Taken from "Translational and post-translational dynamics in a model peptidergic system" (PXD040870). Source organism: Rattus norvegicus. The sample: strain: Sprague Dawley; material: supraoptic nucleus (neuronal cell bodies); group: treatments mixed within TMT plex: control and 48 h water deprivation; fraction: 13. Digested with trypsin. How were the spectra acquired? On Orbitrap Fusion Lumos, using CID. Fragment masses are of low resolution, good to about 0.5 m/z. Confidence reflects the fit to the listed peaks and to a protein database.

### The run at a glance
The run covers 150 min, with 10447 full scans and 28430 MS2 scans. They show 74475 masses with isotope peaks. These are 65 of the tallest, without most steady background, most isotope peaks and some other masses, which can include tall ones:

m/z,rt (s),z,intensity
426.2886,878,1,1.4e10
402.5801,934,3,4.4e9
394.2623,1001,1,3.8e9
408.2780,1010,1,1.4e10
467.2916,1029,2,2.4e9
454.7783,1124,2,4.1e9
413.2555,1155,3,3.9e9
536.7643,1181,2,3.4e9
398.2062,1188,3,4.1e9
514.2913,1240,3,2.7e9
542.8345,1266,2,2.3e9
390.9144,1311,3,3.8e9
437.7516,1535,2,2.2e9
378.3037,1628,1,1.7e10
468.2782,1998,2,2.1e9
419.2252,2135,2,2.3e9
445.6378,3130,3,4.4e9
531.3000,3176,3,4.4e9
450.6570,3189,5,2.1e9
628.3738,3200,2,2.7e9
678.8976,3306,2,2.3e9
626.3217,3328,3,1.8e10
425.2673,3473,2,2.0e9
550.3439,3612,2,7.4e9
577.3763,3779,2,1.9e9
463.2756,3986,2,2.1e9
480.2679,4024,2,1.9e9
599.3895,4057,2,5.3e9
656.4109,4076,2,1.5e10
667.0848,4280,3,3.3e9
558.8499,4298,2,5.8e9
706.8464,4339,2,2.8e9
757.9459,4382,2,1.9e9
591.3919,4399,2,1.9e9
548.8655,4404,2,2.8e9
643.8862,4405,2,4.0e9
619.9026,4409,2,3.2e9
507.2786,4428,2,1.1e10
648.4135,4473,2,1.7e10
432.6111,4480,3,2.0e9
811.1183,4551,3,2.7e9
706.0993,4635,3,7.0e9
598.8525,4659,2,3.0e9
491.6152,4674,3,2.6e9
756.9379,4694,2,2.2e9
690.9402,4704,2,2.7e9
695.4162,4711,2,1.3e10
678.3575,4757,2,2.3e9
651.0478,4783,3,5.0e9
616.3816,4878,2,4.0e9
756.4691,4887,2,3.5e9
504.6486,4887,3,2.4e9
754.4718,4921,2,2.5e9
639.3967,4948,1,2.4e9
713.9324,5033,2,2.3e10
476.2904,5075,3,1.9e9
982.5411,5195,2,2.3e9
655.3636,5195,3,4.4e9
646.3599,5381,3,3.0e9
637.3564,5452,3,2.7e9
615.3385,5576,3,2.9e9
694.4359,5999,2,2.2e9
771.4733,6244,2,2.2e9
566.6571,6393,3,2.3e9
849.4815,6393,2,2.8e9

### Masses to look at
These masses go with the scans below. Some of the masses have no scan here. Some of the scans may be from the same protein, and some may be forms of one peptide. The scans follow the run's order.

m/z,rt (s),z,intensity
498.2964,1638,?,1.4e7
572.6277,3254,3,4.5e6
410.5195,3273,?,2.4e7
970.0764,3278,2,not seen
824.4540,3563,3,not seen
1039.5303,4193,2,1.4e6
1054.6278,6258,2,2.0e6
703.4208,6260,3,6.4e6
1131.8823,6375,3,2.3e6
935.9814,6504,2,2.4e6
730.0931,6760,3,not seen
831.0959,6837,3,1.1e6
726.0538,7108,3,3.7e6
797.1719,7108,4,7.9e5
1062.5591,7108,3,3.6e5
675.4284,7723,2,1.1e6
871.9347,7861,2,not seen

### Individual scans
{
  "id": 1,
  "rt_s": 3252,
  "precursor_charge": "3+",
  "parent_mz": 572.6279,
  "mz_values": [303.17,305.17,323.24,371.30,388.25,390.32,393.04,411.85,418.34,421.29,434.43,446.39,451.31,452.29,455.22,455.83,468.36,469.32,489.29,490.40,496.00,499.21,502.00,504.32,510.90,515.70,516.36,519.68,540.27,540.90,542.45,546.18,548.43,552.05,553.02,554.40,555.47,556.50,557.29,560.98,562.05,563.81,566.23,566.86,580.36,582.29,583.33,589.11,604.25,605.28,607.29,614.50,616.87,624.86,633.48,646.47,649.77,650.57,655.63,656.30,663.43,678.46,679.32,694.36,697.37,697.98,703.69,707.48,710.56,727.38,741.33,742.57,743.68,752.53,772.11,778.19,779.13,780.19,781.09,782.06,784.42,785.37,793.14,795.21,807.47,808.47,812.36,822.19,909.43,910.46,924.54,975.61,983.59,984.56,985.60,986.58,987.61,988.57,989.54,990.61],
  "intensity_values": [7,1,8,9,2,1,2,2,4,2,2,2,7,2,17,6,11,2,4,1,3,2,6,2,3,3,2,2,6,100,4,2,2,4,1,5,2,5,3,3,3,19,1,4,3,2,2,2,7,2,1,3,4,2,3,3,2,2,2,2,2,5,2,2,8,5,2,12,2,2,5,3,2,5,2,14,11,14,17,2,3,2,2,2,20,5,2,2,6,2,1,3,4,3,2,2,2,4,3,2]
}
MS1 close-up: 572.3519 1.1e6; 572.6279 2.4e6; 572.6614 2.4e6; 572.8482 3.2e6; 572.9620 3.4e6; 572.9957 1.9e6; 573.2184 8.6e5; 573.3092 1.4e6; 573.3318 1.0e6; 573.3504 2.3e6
First choice: [TMTpro]-YPLEPAHDADAGR [99%]
From: Protocadherin-16 (Dchs1, D4ACX8)
Ion assignments:
303.17 y(3)
371.30 y(7)(2+)
455.22 y(9)(2+)
468.36 b(1)
469.32 b(1) M+1
489.29 y(5)
490.40 y(5) M+1
604.25 y(6)
624.86 y(12)(2+)
678.46 b(3)
679.32 b(3) M+1
707.48 b(10)(2+)
741.33 y(7)
807.47 b(4)
808.47 b(4) M+1
812.36 y(8)
909.43 y(9)
910.46 y(9) M+1
975.61 b(6)

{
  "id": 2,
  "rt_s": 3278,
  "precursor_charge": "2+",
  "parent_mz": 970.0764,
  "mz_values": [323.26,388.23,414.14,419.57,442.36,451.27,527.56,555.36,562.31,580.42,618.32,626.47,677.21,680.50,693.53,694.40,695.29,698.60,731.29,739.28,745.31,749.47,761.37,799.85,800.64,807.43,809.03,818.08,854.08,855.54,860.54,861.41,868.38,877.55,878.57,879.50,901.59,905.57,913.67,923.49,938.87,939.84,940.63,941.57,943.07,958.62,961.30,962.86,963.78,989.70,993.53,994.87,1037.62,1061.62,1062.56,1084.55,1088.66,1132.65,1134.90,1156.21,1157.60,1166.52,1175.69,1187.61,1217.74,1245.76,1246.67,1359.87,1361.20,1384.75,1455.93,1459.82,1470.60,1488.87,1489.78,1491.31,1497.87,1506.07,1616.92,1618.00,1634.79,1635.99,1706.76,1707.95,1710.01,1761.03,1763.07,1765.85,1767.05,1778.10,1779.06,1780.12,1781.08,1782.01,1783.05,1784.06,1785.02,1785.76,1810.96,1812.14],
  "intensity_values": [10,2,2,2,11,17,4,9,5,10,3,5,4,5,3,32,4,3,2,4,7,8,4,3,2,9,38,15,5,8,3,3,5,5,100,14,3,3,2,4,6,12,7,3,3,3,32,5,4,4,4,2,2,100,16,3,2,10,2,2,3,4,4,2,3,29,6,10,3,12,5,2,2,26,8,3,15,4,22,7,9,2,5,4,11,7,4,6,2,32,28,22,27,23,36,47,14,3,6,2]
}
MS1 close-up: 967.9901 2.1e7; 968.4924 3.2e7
First choice: [TMTpro]-HLK[TMTpro]EENEK[TMTpro] [35%]
From: Sperm antigen with calponin homology and coiled-coil domains 1 (Specc1, A0A0G2K5D7), if the peptide is right
Ion assignments:
442.36 b(1)
451.27 y(1)
555.36 b(2)
562.31 y(2)-H2O
580.42 y(2)
694.40 y(3)
695.29 y(3) M+1
749.47 y(7)(2+)
961.30 p-H2O(2+)
1088.66 a(4)
1217.74 a(5)
1245.76 b(5)
1246.67 b(5) M+1
1359.87 b(6)
1384.75 y(6)
1488.87 b(7)
1489.78 b(7) M+1
1497.87 y(7)

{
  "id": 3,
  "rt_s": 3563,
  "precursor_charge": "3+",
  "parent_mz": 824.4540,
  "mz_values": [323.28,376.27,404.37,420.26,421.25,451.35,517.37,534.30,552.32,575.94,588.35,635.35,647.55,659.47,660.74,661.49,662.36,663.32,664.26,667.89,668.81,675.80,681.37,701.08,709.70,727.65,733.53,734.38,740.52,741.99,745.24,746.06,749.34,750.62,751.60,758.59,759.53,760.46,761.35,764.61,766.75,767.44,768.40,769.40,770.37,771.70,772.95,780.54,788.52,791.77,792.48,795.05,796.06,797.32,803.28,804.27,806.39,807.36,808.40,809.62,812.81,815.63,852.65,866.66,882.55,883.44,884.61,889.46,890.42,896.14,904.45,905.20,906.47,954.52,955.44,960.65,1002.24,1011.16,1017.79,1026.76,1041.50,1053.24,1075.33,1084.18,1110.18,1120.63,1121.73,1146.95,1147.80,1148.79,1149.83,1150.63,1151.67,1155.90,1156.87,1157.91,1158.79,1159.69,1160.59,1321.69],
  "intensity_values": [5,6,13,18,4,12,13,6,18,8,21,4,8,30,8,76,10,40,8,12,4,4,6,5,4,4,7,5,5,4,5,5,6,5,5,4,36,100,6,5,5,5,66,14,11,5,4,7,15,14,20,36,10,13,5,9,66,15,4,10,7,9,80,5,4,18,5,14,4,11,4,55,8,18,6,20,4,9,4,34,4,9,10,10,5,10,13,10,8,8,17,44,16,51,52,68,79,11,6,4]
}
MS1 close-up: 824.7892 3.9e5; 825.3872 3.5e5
First choice: [TMTpro]-DNEPEK[TMTpro]PVADSETK[TMTpro] [99%]
From: Excitatory amino acid transporter 1 (Slc1a3, P24942)
Ion assignments:
420.26 b(1)
421.25 b(1) M+1
451.35 y(1)
534.30 b(2)
552.32 y(2)
575.94 y(8)(2+)
635.35 a(3)
661.49 b(6)(2+)
663.32 b(3)
664.26 b(3) M+1
681.37 y(3)
759.53 b(8)(2+)
760.46 b(4)
761.35 b(4) M+1
768.40 y(4)
769.40 y(4) M+1
795.05 b(9)(2+)
852.65 b(10)(2+)
883.44 y(5)
884.61 y(5) M+1
889.46 b(5)
890.42 b(5) M+1
896.14 b(11)(2+) or y(11)-H2O(2+)
905.20 y(11)(2+)
954.52 y(6)
955.44 y(6) M+1
960.65 b(12)(2+) or y(12)-H2O(2+)
1011.16 b(13)(2+)
1026.76 y(13)(2+)
1150.63 y(8)
1151.67 y(8) M+1
1321.69 b(6)

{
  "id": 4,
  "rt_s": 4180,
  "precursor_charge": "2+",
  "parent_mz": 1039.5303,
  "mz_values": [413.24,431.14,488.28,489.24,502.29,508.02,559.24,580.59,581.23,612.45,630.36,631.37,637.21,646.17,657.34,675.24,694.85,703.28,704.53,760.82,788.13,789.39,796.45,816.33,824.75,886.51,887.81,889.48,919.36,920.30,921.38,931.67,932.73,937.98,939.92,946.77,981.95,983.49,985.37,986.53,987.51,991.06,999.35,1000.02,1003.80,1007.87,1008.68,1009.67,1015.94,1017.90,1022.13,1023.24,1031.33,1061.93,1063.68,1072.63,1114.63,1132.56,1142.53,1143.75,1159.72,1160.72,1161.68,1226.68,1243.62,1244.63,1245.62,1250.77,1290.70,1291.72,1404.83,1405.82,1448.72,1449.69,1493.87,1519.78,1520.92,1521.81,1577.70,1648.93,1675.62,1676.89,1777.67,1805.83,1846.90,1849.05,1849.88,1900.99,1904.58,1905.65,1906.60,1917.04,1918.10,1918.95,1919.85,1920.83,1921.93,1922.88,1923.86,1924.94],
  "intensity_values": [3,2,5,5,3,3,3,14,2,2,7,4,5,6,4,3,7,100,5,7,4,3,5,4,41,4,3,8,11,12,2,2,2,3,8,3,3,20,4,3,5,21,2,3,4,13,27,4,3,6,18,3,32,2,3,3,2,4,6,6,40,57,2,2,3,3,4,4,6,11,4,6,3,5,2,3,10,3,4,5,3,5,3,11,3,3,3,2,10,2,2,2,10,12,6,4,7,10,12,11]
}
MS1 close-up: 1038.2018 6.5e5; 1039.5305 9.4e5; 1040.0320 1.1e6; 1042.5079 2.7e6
First choice: unassigned

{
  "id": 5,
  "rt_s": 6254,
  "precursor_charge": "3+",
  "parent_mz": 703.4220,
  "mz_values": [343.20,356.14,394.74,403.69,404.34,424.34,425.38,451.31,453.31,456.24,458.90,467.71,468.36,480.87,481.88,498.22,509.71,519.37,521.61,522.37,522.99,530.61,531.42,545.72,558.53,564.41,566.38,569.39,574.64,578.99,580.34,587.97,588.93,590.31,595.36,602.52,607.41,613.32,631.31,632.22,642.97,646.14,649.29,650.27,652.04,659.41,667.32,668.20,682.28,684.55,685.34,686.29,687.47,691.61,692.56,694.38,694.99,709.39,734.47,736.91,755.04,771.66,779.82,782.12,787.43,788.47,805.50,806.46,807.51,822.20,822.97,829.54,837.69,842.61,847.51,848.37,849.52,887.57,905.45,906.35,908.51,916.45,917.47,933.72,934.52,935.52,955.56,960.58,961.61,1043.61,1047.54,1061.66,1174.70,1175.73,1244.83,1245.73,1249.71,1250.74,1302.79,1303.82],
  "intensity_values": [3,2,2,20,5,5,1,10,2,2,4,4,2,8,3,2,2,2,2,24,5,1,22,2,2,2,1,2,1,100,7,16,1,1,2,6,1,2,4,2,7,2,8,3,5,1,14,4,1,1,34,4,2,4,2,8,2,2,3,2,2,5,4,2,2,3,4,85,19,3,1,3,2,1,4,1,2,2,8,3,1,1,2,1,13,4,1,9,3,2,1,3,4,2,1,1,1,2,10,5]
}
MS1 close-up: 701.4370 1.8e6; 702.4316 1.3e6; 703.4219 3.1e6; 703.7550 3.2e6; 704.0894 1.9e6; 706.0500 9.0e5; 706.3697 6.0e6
First choice: [TMTpro]-TGTGLLLTLQPEEK[TMTpro] [99%]
From: Glucosylceramidase (Gba1, B2RYC9)
Ion assignments:
403.69 y(4)(2+)
451.31 y(1)
467.71 y(5)(2+)
480.87 b(7)(2+)
522.37 b(8)-H2O(2+)
531.42 b(8)(2+)
564.41 b(3)
578.99 b(9)-H2O(2+)
580.34 y(2)
587.97 b(9)(2+)
631.31 y(8)(2+)
652.04 b(10)(2+)
734.47 b(5)
788.47 y(4)-H2O
806.46 y(4)
807.51 y(4) M+1
847.51 b(6)
848.37 b(6) M+1
917.47 y(5)-NH3
934.52 y(5)
935.52 y(5) M+1
960.58 b(7)
961.61 b(7) M+1
1043.61 b(8)-H2O
1061.66 b(8)
1174.70 b(9)
1175.73 b(9) M+1
1302.79 b(10)
1303.82 b(10) M+1

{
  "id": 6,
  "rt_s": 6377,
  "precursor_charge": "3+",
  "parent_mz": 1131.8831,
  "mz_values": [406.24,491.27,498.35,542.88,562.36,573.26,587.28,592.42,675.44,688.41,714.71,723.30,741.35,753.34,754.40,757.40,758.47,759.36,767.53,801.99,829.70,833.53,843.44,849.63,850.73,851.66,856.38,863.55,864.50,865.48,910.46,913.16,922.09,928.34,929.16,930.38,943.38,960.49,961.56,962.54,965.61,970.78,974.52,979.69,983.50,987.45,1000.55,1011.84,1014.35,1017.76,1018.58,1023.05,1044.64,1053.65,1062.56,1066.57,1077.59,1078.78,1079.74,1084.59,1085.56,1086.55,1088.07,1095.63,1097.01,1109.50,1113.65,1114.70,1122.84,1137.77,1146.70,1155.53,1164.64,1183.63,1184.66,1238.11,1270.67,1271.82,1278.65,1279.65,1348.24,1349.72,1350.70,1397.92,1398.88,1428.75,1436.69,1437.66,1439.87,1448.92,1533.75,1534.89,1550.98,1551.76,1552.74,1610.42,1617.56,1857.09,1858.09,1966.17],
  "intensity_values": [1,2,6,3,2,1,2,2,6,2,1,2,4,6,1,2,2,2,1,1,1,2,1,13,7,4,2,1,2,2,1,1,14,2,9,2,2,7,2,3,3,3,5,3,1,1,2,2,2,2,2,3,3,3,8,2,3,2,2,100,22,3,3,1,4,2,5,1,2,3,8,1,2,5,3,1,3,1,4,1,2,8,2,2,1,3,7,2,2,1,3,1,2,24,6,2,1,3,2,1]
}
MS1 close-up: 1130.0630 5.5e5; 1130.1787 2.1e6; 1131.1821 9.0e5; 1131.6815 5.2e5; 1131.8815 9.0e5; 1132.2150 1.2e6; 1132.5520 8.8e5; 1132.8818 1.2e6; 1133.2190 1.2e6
First choice: [TMTpro]-WALGTEDSNASDPSTEGTSVPGSDTEPLIR [99%]
From: Sperm antigen with calponin homology and coiled-coil domains 1 (Specc1, A0A0G2K5D7)
Ion assignments:
491.27 b(1)
498.35 y(4)
542.88 y(10)(2+)
562.36 b(2)
592.42 y(11)(2+)
675.44 b(3)
864.50 y(17)-H2O(2+)
922.09 y(18)(2+)
962.54 b(6)
974.52 b(16)-H2O(2+)
979.69 y(19)(2+)
1023.05 y(20)(2+)
1053.65 b(18)-H2O(2+)
1062.56 b(18)(2+)
1066.57 y(10)-H2O
1077.59 b(7)
1078.78 b(7) M+1
1084.59 y(10)
1085.56 y(10) M+1
1097.01 b(19)-H2O(2+)
1146.70 b(20)-H2O(2+)
1164.64 b(8)
1183.63 y(11)
1184.66 y(11) M+1
1270.67 y(12)
1271.82 y(12) M+1
1278.65 b(9)
1279.65 b(9) M+1
1349.72 b(10)
1350.70 b(10) M+1
1428.75 y(14)
1436.69 b(11)
1437.66 b(11) M+1
1533.75 b(12)-H2O
1534.89 b(12)-H2O M+1
1551.76 b(12)
1552.74 b(12) M+1

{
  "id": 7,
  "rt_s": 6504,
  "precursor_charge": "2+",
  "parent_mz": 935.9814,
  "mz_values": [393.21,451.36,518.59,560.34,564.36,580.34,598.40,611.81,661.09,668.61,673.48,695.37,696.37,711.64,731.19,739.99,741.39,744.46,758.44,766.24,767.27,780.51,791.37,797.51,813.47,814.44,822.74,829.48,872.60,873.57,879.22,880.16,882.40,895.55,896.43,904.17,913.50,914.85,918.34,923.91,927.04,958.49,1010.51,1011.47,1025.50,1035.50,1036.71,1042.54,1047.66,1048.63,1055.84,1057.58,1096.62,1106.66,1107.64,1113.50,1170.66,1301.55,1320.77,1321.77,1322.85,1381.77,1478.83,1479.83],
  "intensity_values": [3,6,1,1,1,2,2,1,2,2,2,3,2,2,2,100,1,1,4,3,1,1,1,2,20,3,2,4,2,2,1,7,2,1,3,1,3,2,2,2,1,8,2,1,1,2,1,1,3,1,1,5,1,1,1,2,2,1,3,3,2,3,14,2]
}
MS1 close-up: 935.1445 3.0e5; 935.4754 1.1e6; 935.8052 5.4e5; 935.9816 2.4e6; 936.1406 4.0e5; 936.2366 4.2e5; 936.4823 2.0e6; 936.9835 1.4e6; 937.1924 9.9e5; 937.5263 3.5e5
First choice: NMFPPNLVEAC[Carbamidomethyl]FK[TMTpro] [99%]
From: Excitatory amino acid transporter 1 (Slc1a3, P24942) (or a close relative)
Ion assignments:
393.21 b(3)
451.36 y(1)
739.99 y(10)(2+)
758.44 y(3)
813.47 y(11)(2+)
814.44 b(7)
829.48 y(4)
896.43 b(8)-NH3
913.50 b(8)
958.49 y(5)
1057.58 y(6)
1381.77 y(9)
1478.83 y(10)
1479.83 y(10) M+1

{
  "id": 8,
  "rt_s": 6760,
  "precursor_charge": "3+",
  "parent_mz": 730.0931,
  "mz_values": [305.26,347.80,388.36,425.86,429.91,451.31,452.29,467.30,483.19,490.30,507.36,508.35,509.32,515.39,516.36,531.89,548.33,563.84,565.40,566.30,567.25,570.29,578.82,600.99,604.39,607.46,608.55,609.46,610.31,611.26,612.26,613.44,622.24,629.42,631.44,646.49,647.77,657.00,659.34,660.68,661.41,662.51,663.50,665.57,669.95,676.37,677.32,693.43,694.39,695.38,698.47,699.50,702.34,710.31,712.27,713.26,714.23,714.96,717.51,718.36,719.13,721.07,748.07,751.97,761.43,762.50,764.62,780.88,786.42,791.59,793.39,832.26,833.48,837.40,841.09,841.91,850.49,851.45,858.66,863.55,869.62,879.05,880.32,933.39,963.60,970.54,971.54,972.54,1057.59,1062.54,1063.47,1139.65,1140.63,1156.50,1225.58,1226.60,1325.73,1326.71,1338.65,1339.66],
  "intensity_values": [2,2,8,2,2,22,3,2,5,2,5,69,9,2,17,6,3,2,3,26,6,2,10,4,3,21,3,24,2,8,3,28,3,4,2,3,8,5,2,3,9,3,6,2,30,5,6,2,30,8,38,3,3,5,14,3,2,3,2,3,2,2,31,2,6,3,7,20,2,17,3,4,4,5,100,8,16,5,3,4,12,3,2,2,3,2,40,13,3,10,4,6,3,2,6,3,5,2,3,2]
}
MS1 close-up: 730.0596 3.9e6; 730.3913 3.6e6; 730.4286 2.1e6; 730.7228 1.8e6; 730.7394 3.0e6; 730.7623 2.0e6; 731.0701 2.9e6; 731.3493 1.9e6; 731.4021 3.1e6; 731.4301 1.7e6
First choice: [TMTpro]-VELDPLPAWQQVGK[TMTpro] [99%]
From: Intercellular adhesion molecule 1 (Icam1, Q00238)
Ion assignments:
451.31 y(1)
452.29 y(1) M+1
490.30 y(2)-H2O
508.35 y(2)
509.32 y(2) M+1
607.46 y(3)
608.55 y(3) M+1
609.46 y(8)(2+)
646.49 b(3)
761.43 b(4)
762.50 b(4) M+1
791.59 b(11)(2+)
841.09 b(12)(2+)
863.55 y(5)
869.62 b(13)(2+)
971.54 b(6)
972.54 b(6) M+1
1139.65 b(8)
1140.63 b(8) M+1
1325.73 b(9)
1326.71 b(9) M+1

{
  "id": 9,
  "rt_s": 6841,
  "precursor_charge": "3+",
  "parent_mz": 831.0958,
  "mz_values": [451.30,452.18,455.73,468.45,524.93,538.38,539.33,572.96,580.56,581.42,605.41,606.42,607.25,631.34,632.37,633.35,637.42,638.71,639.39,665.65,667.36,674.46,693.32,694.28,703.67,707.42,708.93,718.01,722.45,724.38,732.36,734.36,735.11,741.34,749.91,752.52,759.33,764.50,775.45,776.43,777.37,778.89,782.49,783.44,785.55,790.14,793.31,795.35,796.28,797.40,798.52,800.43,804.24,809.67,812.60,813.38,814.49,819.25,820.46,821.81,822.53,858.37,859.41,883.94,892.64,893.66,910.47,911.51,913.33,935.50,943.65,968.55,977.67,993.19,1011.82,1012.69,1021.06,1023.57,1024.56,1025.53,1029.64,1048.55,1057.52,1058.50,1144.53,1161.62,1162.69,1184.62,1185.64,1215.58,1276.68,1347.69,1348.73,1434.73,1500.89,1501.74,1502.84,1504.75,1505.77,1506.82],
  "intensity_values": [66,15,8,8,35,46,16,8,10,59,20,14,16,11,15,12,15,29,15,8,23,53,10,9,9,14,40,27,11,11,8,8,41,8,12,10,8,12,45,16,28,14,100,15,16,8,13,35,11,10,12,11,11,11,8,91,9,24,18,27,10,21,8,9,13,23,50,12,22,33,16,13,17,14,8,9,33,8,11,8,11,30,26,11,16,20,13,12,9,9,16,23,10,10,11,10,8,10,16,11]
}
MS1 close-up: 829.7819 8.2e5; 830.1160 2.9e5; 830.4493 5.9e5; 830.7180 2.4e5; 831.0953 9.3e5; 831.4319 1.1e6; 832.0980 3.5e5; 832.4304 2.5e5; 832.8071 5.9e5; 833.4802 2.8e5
First choice: [TMTpro]-SAEDLDLLN[Deamidated]ASFQDESK[TMTpro] [98%]
From: Synaptojanin-1 (Synj1, Q62910)
Ion assignments:
451.30 y(1)
452.18 y(1) M+1
455.73 y(5)(2+)
524.93 b(7)(2+)
538.38 y(2)
539.33 y(2) M+1
581.42 b(8)(2+)
667.36 y(3)
674.46 b(10)(2+)
707.42 b(4)
708.93 b(11)-H2O(2+)
718.01 b(11)(2+)
722.45 y(10)(2+)
778.89 y(11)(2+)
782.49 y(4)
783.44 y(4) M+1
910.47 y(5)
911.51 y(5) M+1
935.50 b(6)
977.67 b(15)(2+)
1021.06 b(16)(2+)
1048.55 b(7)
1057.52 y(6)
1058.50 y(6) M+1
1144.53 y(7)
1161.62 b(8)
1162.69 b(8) M+1
1215.58 y(8)
1276.68 b(9)
1347.69 b(10)
1348.73 b(10) M+1
1434.73 b(11)

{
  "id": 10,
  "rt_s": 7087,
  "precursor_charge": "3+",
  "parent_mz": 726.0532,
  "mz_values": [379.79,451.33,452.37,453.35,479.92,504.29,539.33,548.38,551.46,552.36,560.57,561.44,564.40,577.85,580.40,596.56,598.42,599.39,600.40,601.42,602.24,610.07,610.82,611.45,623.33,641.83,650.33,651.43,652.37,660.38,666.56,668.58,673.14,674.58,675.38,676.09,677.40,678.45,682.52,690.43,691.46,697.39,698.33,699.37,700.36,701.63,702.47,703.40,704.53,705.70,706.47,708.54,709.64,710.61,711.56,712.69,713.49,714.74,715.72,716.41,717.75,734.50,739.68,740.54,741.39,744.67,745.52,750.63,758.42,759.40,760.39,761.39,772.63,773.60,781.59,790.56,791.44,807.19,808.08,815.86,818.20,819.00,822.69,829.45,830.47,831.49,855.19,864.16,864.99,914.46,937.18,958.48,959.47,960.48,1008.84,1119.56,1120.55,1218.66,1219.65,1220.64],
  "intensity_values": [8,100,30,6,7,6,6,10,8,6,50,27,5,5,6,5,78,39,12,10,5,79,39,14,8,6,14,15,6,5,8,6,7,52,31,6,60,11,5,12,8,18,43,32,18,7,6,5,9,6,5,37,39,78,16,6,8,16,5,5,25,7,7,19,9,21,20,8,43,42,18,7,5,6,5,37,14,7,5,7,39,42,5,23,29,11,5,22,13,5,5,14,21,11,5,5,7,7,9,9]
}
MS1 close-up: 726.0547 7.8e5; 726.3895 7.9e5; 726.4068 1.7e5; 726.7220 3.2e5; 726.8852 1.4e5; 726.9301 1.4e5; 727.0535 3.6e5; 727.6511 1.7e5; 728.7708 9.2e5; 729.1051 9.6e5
Relative to scan 7, the neutral mass is about 305.19 Da heavier. Shared peaks include scan 7's y(1), y(3), y(4) and y(5). Shifted by that mass: scan 7's b(3) to 698.33, b(7) to 1119.56, b(8) to 1218.66.
First choice: [TMTpro]-N[Deamidated]MFPPNLVEAC[Carbamidomethyl]FK[TMTpro] [80%]; else [TMTpro]-NMFPPN[Deamidated]LVEAC[Carbamidomethyl]FK[TMTpro] [10%]
From: Excitatory amino acid transporter 1 (Slc1a3, P24942) (or a close relative)
Ion assignments for the first candidate:
451.33 y(1)
452.37 y(1) M+1
551.46 b(7)-H2O(2+) or b(2)
560.57 b(7)(2+)
580.40 y(2)-H2O
598.42 y(2)
599.39 y(2) M+1
610.07 b(8)(2+)
674.58 b(9)(2+)
698.33 b(3)
709.64 b(10)(2+)
758.42 y(3)
829.45 y(4)
958.48 y(5)
1119.56 b(7)
1218.66 b(8)

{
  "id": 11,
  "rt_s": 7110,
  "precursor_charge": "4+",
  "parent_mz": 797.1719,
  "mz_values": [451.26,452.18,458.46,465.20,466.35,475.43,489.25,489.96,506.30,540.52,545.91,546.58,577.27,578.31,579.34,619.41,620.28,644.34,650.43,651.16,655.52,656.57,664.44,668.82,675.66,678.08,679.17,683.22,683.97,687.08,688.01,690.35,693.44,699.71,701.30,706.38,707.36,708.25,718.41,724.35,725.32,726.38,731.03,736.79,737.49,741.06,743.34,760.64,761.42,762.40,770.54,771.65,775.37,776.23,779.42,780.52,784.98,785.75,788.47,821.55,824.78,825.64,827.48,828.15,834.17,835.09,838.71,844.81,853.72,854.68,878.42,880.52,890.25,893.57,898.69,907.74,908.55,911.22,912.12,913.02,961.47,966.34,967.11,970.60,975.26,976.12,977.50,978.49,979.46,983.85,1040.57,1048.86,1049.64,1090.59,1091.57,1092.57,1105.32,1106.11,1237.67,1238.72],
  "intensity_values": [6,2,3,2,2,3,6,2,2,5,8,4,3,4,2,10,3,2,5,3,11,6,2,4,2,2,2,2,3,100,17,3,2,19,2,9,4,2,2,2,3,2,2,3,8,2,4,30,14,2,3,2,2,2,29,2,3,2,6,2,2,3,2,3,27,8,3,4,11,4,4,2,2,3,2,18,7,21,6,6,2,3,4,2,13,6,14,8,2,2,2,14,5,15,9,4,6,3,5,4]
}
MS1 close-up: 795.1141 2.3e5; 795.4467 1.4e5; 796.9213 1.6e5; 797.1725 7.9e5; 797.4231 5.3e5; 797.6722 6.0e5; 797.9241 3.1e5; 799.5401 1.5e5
First choice: [TMTpro]-C[Carbamidomethyl]LQN[Deamidated]GVLFQDDAFPPVSHSLGFK[TMTpro] [95%]
From: Calpain-1 catalytic subunit (Capn1, P97571)
Ion assignments:
451.26 y(1)
452.18 y(1) M+1
465.20 b(1)
545.91 b(7)(2+)
578.31 b(2)
579.34 b(2) M+1
619.41 b(8)(2+)
655.52 y(3)
656.57 y(3) M+1
687.08 y(10)(2+)
699.71 y(16)(3+)
706.38 b(3)
707.36 b(3) M+1
737.49 y(17)(3+)
760.64 y(11)(2+)
834.17 b(12)(2+)
853.72 y(13)(2+)
878.42 b(5)
907.74 b(13)(2+)
911.22 y(14)(2+)
975.26 y(15)(2+)
977.50 b(6)
978.49 b(6) M+1
1048.86 y(16)(2+)
1090.59 b(7)
1091.57 b(7) M+1
1237.67 b(8)
1238.72 b(8) M+1

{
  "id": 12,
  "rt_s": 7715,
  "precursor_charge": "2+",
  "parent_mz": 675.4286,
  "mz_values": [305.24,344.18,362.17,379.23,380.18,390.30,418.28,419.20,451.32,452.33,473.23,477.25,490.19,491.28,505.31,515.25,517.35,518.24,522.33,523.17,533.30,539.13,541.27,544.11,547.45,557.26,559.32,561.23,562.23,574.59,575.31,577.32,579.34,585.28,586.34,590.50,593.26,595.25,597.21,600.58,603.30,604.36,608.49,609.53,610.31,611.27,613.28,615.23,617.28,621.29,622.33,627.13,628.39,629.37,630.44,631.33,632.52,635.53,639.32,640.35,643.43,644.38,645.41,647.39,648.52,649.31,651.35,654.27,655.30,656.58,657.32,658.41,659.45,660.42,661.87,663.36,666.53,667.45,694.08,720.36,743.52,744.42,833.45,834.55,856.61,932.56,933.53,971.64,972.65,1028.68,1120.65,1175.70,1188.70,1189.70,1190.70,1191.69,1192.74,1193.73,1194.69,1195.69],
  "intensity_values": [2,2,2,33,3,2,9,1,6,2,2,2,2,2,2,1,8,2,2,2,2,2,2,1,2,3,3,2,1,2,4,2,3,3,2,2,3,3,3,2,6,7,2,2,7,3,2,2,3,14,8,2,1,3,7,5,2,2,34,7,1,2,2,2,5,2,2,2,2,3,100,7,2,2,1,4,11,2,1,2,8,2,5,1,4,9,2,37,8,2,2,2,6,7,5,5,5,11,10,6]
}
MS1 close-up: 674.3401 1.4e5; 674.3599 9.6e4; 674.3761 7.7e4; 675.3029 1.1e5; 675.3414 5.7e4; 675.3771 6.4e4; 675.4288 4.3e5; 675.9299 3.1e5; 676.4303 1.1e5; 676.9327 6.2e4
First choice: [TMTpro]-LVLLLDGFR [99%]
From: Glycerophosphocholine cholinephosphodiesterase ENPP6 (Enpp6, B0BND0)
Ion assignments:
379.23 y(3)
380.18 y(3) M+1
418.28 b(1)
419.20 b(1) M+1
477.25 y(4)-NH3
517.35 b(2)
518.24 b(2) M+1
630.44 b(3)
666.53 p-H2O(2+)
720.36 y(6)
743.52 b(4)
744.42 b(4) M+1
833.45 y(7)
834.55 y(7) M+1
856.61 b(5)
932.56 y(8)
933.53 y(8) M+1
971.64 b(6)
972.65 b(6) M+1

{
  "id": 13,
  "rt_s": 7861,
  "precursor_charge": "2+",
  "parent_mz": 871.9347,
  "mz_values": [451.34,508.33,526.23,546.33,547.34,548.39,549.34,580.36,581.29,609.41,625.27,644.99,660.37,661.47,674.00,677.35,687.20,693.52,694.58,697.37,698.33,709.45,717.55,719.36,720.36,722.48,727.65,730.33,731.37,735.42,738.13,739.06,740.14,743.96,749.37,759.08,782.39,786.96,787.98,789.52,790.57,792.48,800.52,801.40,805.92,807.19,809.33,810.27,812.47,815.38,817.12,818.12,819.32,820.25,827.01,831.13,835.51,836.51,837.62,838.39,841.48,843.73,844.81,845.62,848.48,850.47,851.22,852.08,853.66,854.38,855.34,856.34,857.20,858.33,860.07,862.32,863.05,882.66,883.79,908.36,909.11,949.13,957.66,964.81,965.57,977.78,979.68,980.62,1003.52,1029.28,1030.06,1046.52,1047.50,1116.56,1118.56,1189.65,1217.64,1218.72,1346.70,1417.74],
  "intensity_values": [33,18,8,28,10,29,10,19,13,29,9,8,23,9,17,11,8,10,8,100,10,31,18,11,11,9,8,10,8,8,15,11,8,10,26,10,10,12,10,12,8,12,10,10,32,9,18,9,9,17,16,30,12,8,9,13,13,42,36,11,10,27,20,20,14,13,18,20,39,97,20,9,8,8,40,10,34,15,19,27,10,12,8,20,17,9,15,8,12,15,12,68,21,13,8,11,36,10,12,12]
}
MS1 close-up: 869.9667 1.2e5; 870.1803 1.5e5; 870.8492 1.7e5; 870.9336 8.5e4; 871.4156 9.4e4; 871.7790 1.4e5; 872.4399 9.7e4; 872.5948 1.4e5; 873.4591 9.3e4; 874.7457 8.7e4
First choice: [TMTpro]-NMFPPNLVEAC[Carbamidomethyl]F [99%]
From: Excitatory amino acid transporter 1 (Slc1a3, P24942) (or a close relative)
Ion assignments:
526.23 y(4)
625.27 y(5)
697.37 b(3)
698.33 b(3) M+1
863.05 p-H2O(2+)
1046.52 y(9)
1047.50 y(9) M+1
1118.56 b(7)
1217.64 b(8)
1218.72 b(8) M+1
1346.70 b(9)
1417.74 b(10)

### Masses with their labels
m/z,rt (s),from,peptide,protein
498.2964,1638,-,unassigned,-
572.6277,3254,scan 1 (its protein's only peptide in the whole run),[TMTpro]-YPLEPAHDADAGR,Dchs1 (rests on one peptide)
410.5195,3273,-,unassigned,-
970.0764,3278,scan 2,[TMTpro]-HLK[TMTpro]EENEK[TMTpro] (only a guess),"Specc1, if the peptide is right"
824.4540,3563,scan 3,[TMTpro]-DNEPEK[TMTpro]PVADSETK[TMTpro],Slc1a3
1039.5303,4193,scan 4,unassigned,-
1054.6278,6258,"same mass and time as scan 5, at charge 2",[TMTpro]-TGTGLLLTLQPEEK[TMTpro],Gba1
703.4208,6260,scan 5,[TMTpro]-TGTGLLLTLQPEEK[TMTpro],Gba1
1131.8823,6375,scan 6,[TMTpro]-WALGTEDSNASDPSTEGTSVPGSDTEPLIR,Specc1
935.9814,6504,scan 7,NMFPPNLVEAC[Carbamidomethyl]FK[TMTpro],Slc1a3 (or a close relative)
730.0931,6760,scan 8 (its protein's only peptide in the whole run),[TMTpro]-VELDPLPAWQQVGK[TMTpro],Icam1 (rests on one peptide)
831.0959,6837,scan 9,[TMTpro]-SAEDLDLLN[Deamidated]ASFQDESK[TMTpro],Synj1
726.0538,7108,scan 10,[TMTpro]-N[Deamidated]MFPPNLVEAC[Carbamidomethyl]FK[TMTpro] (site uncertain),Slc1a3 (or a close relative)
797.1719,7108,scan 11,[TMTpro]-C[Carbamidomethyl]LQN[Deamidated]GVLFQDDAFPPVSHSLGFK[TMTpro],Capn1
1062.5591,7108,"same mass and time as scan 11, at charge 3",[TMTpro]-C[Carbamidomethyl]LQN[Deamidated]GVLFQDDAFPPVSHSLGFK[TMTpro],Capn1
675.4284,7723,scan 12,[TMTpro]-LVLLLDGFR,Enpp6
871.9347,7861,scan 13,[TMTpro]-NMFPPNLVEAC[Carbamidomethyl]F,Slc1a3 (or a close relative)

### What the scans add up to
- Scans 3, 7, 10 and 13: 3 peptides of Excitatory amino acid transporter 1 (Slc1a3, P24942). These scans cover residues 176-188 and 529-542 of its 543 residues. 2 of the peptides could also come from a close relative.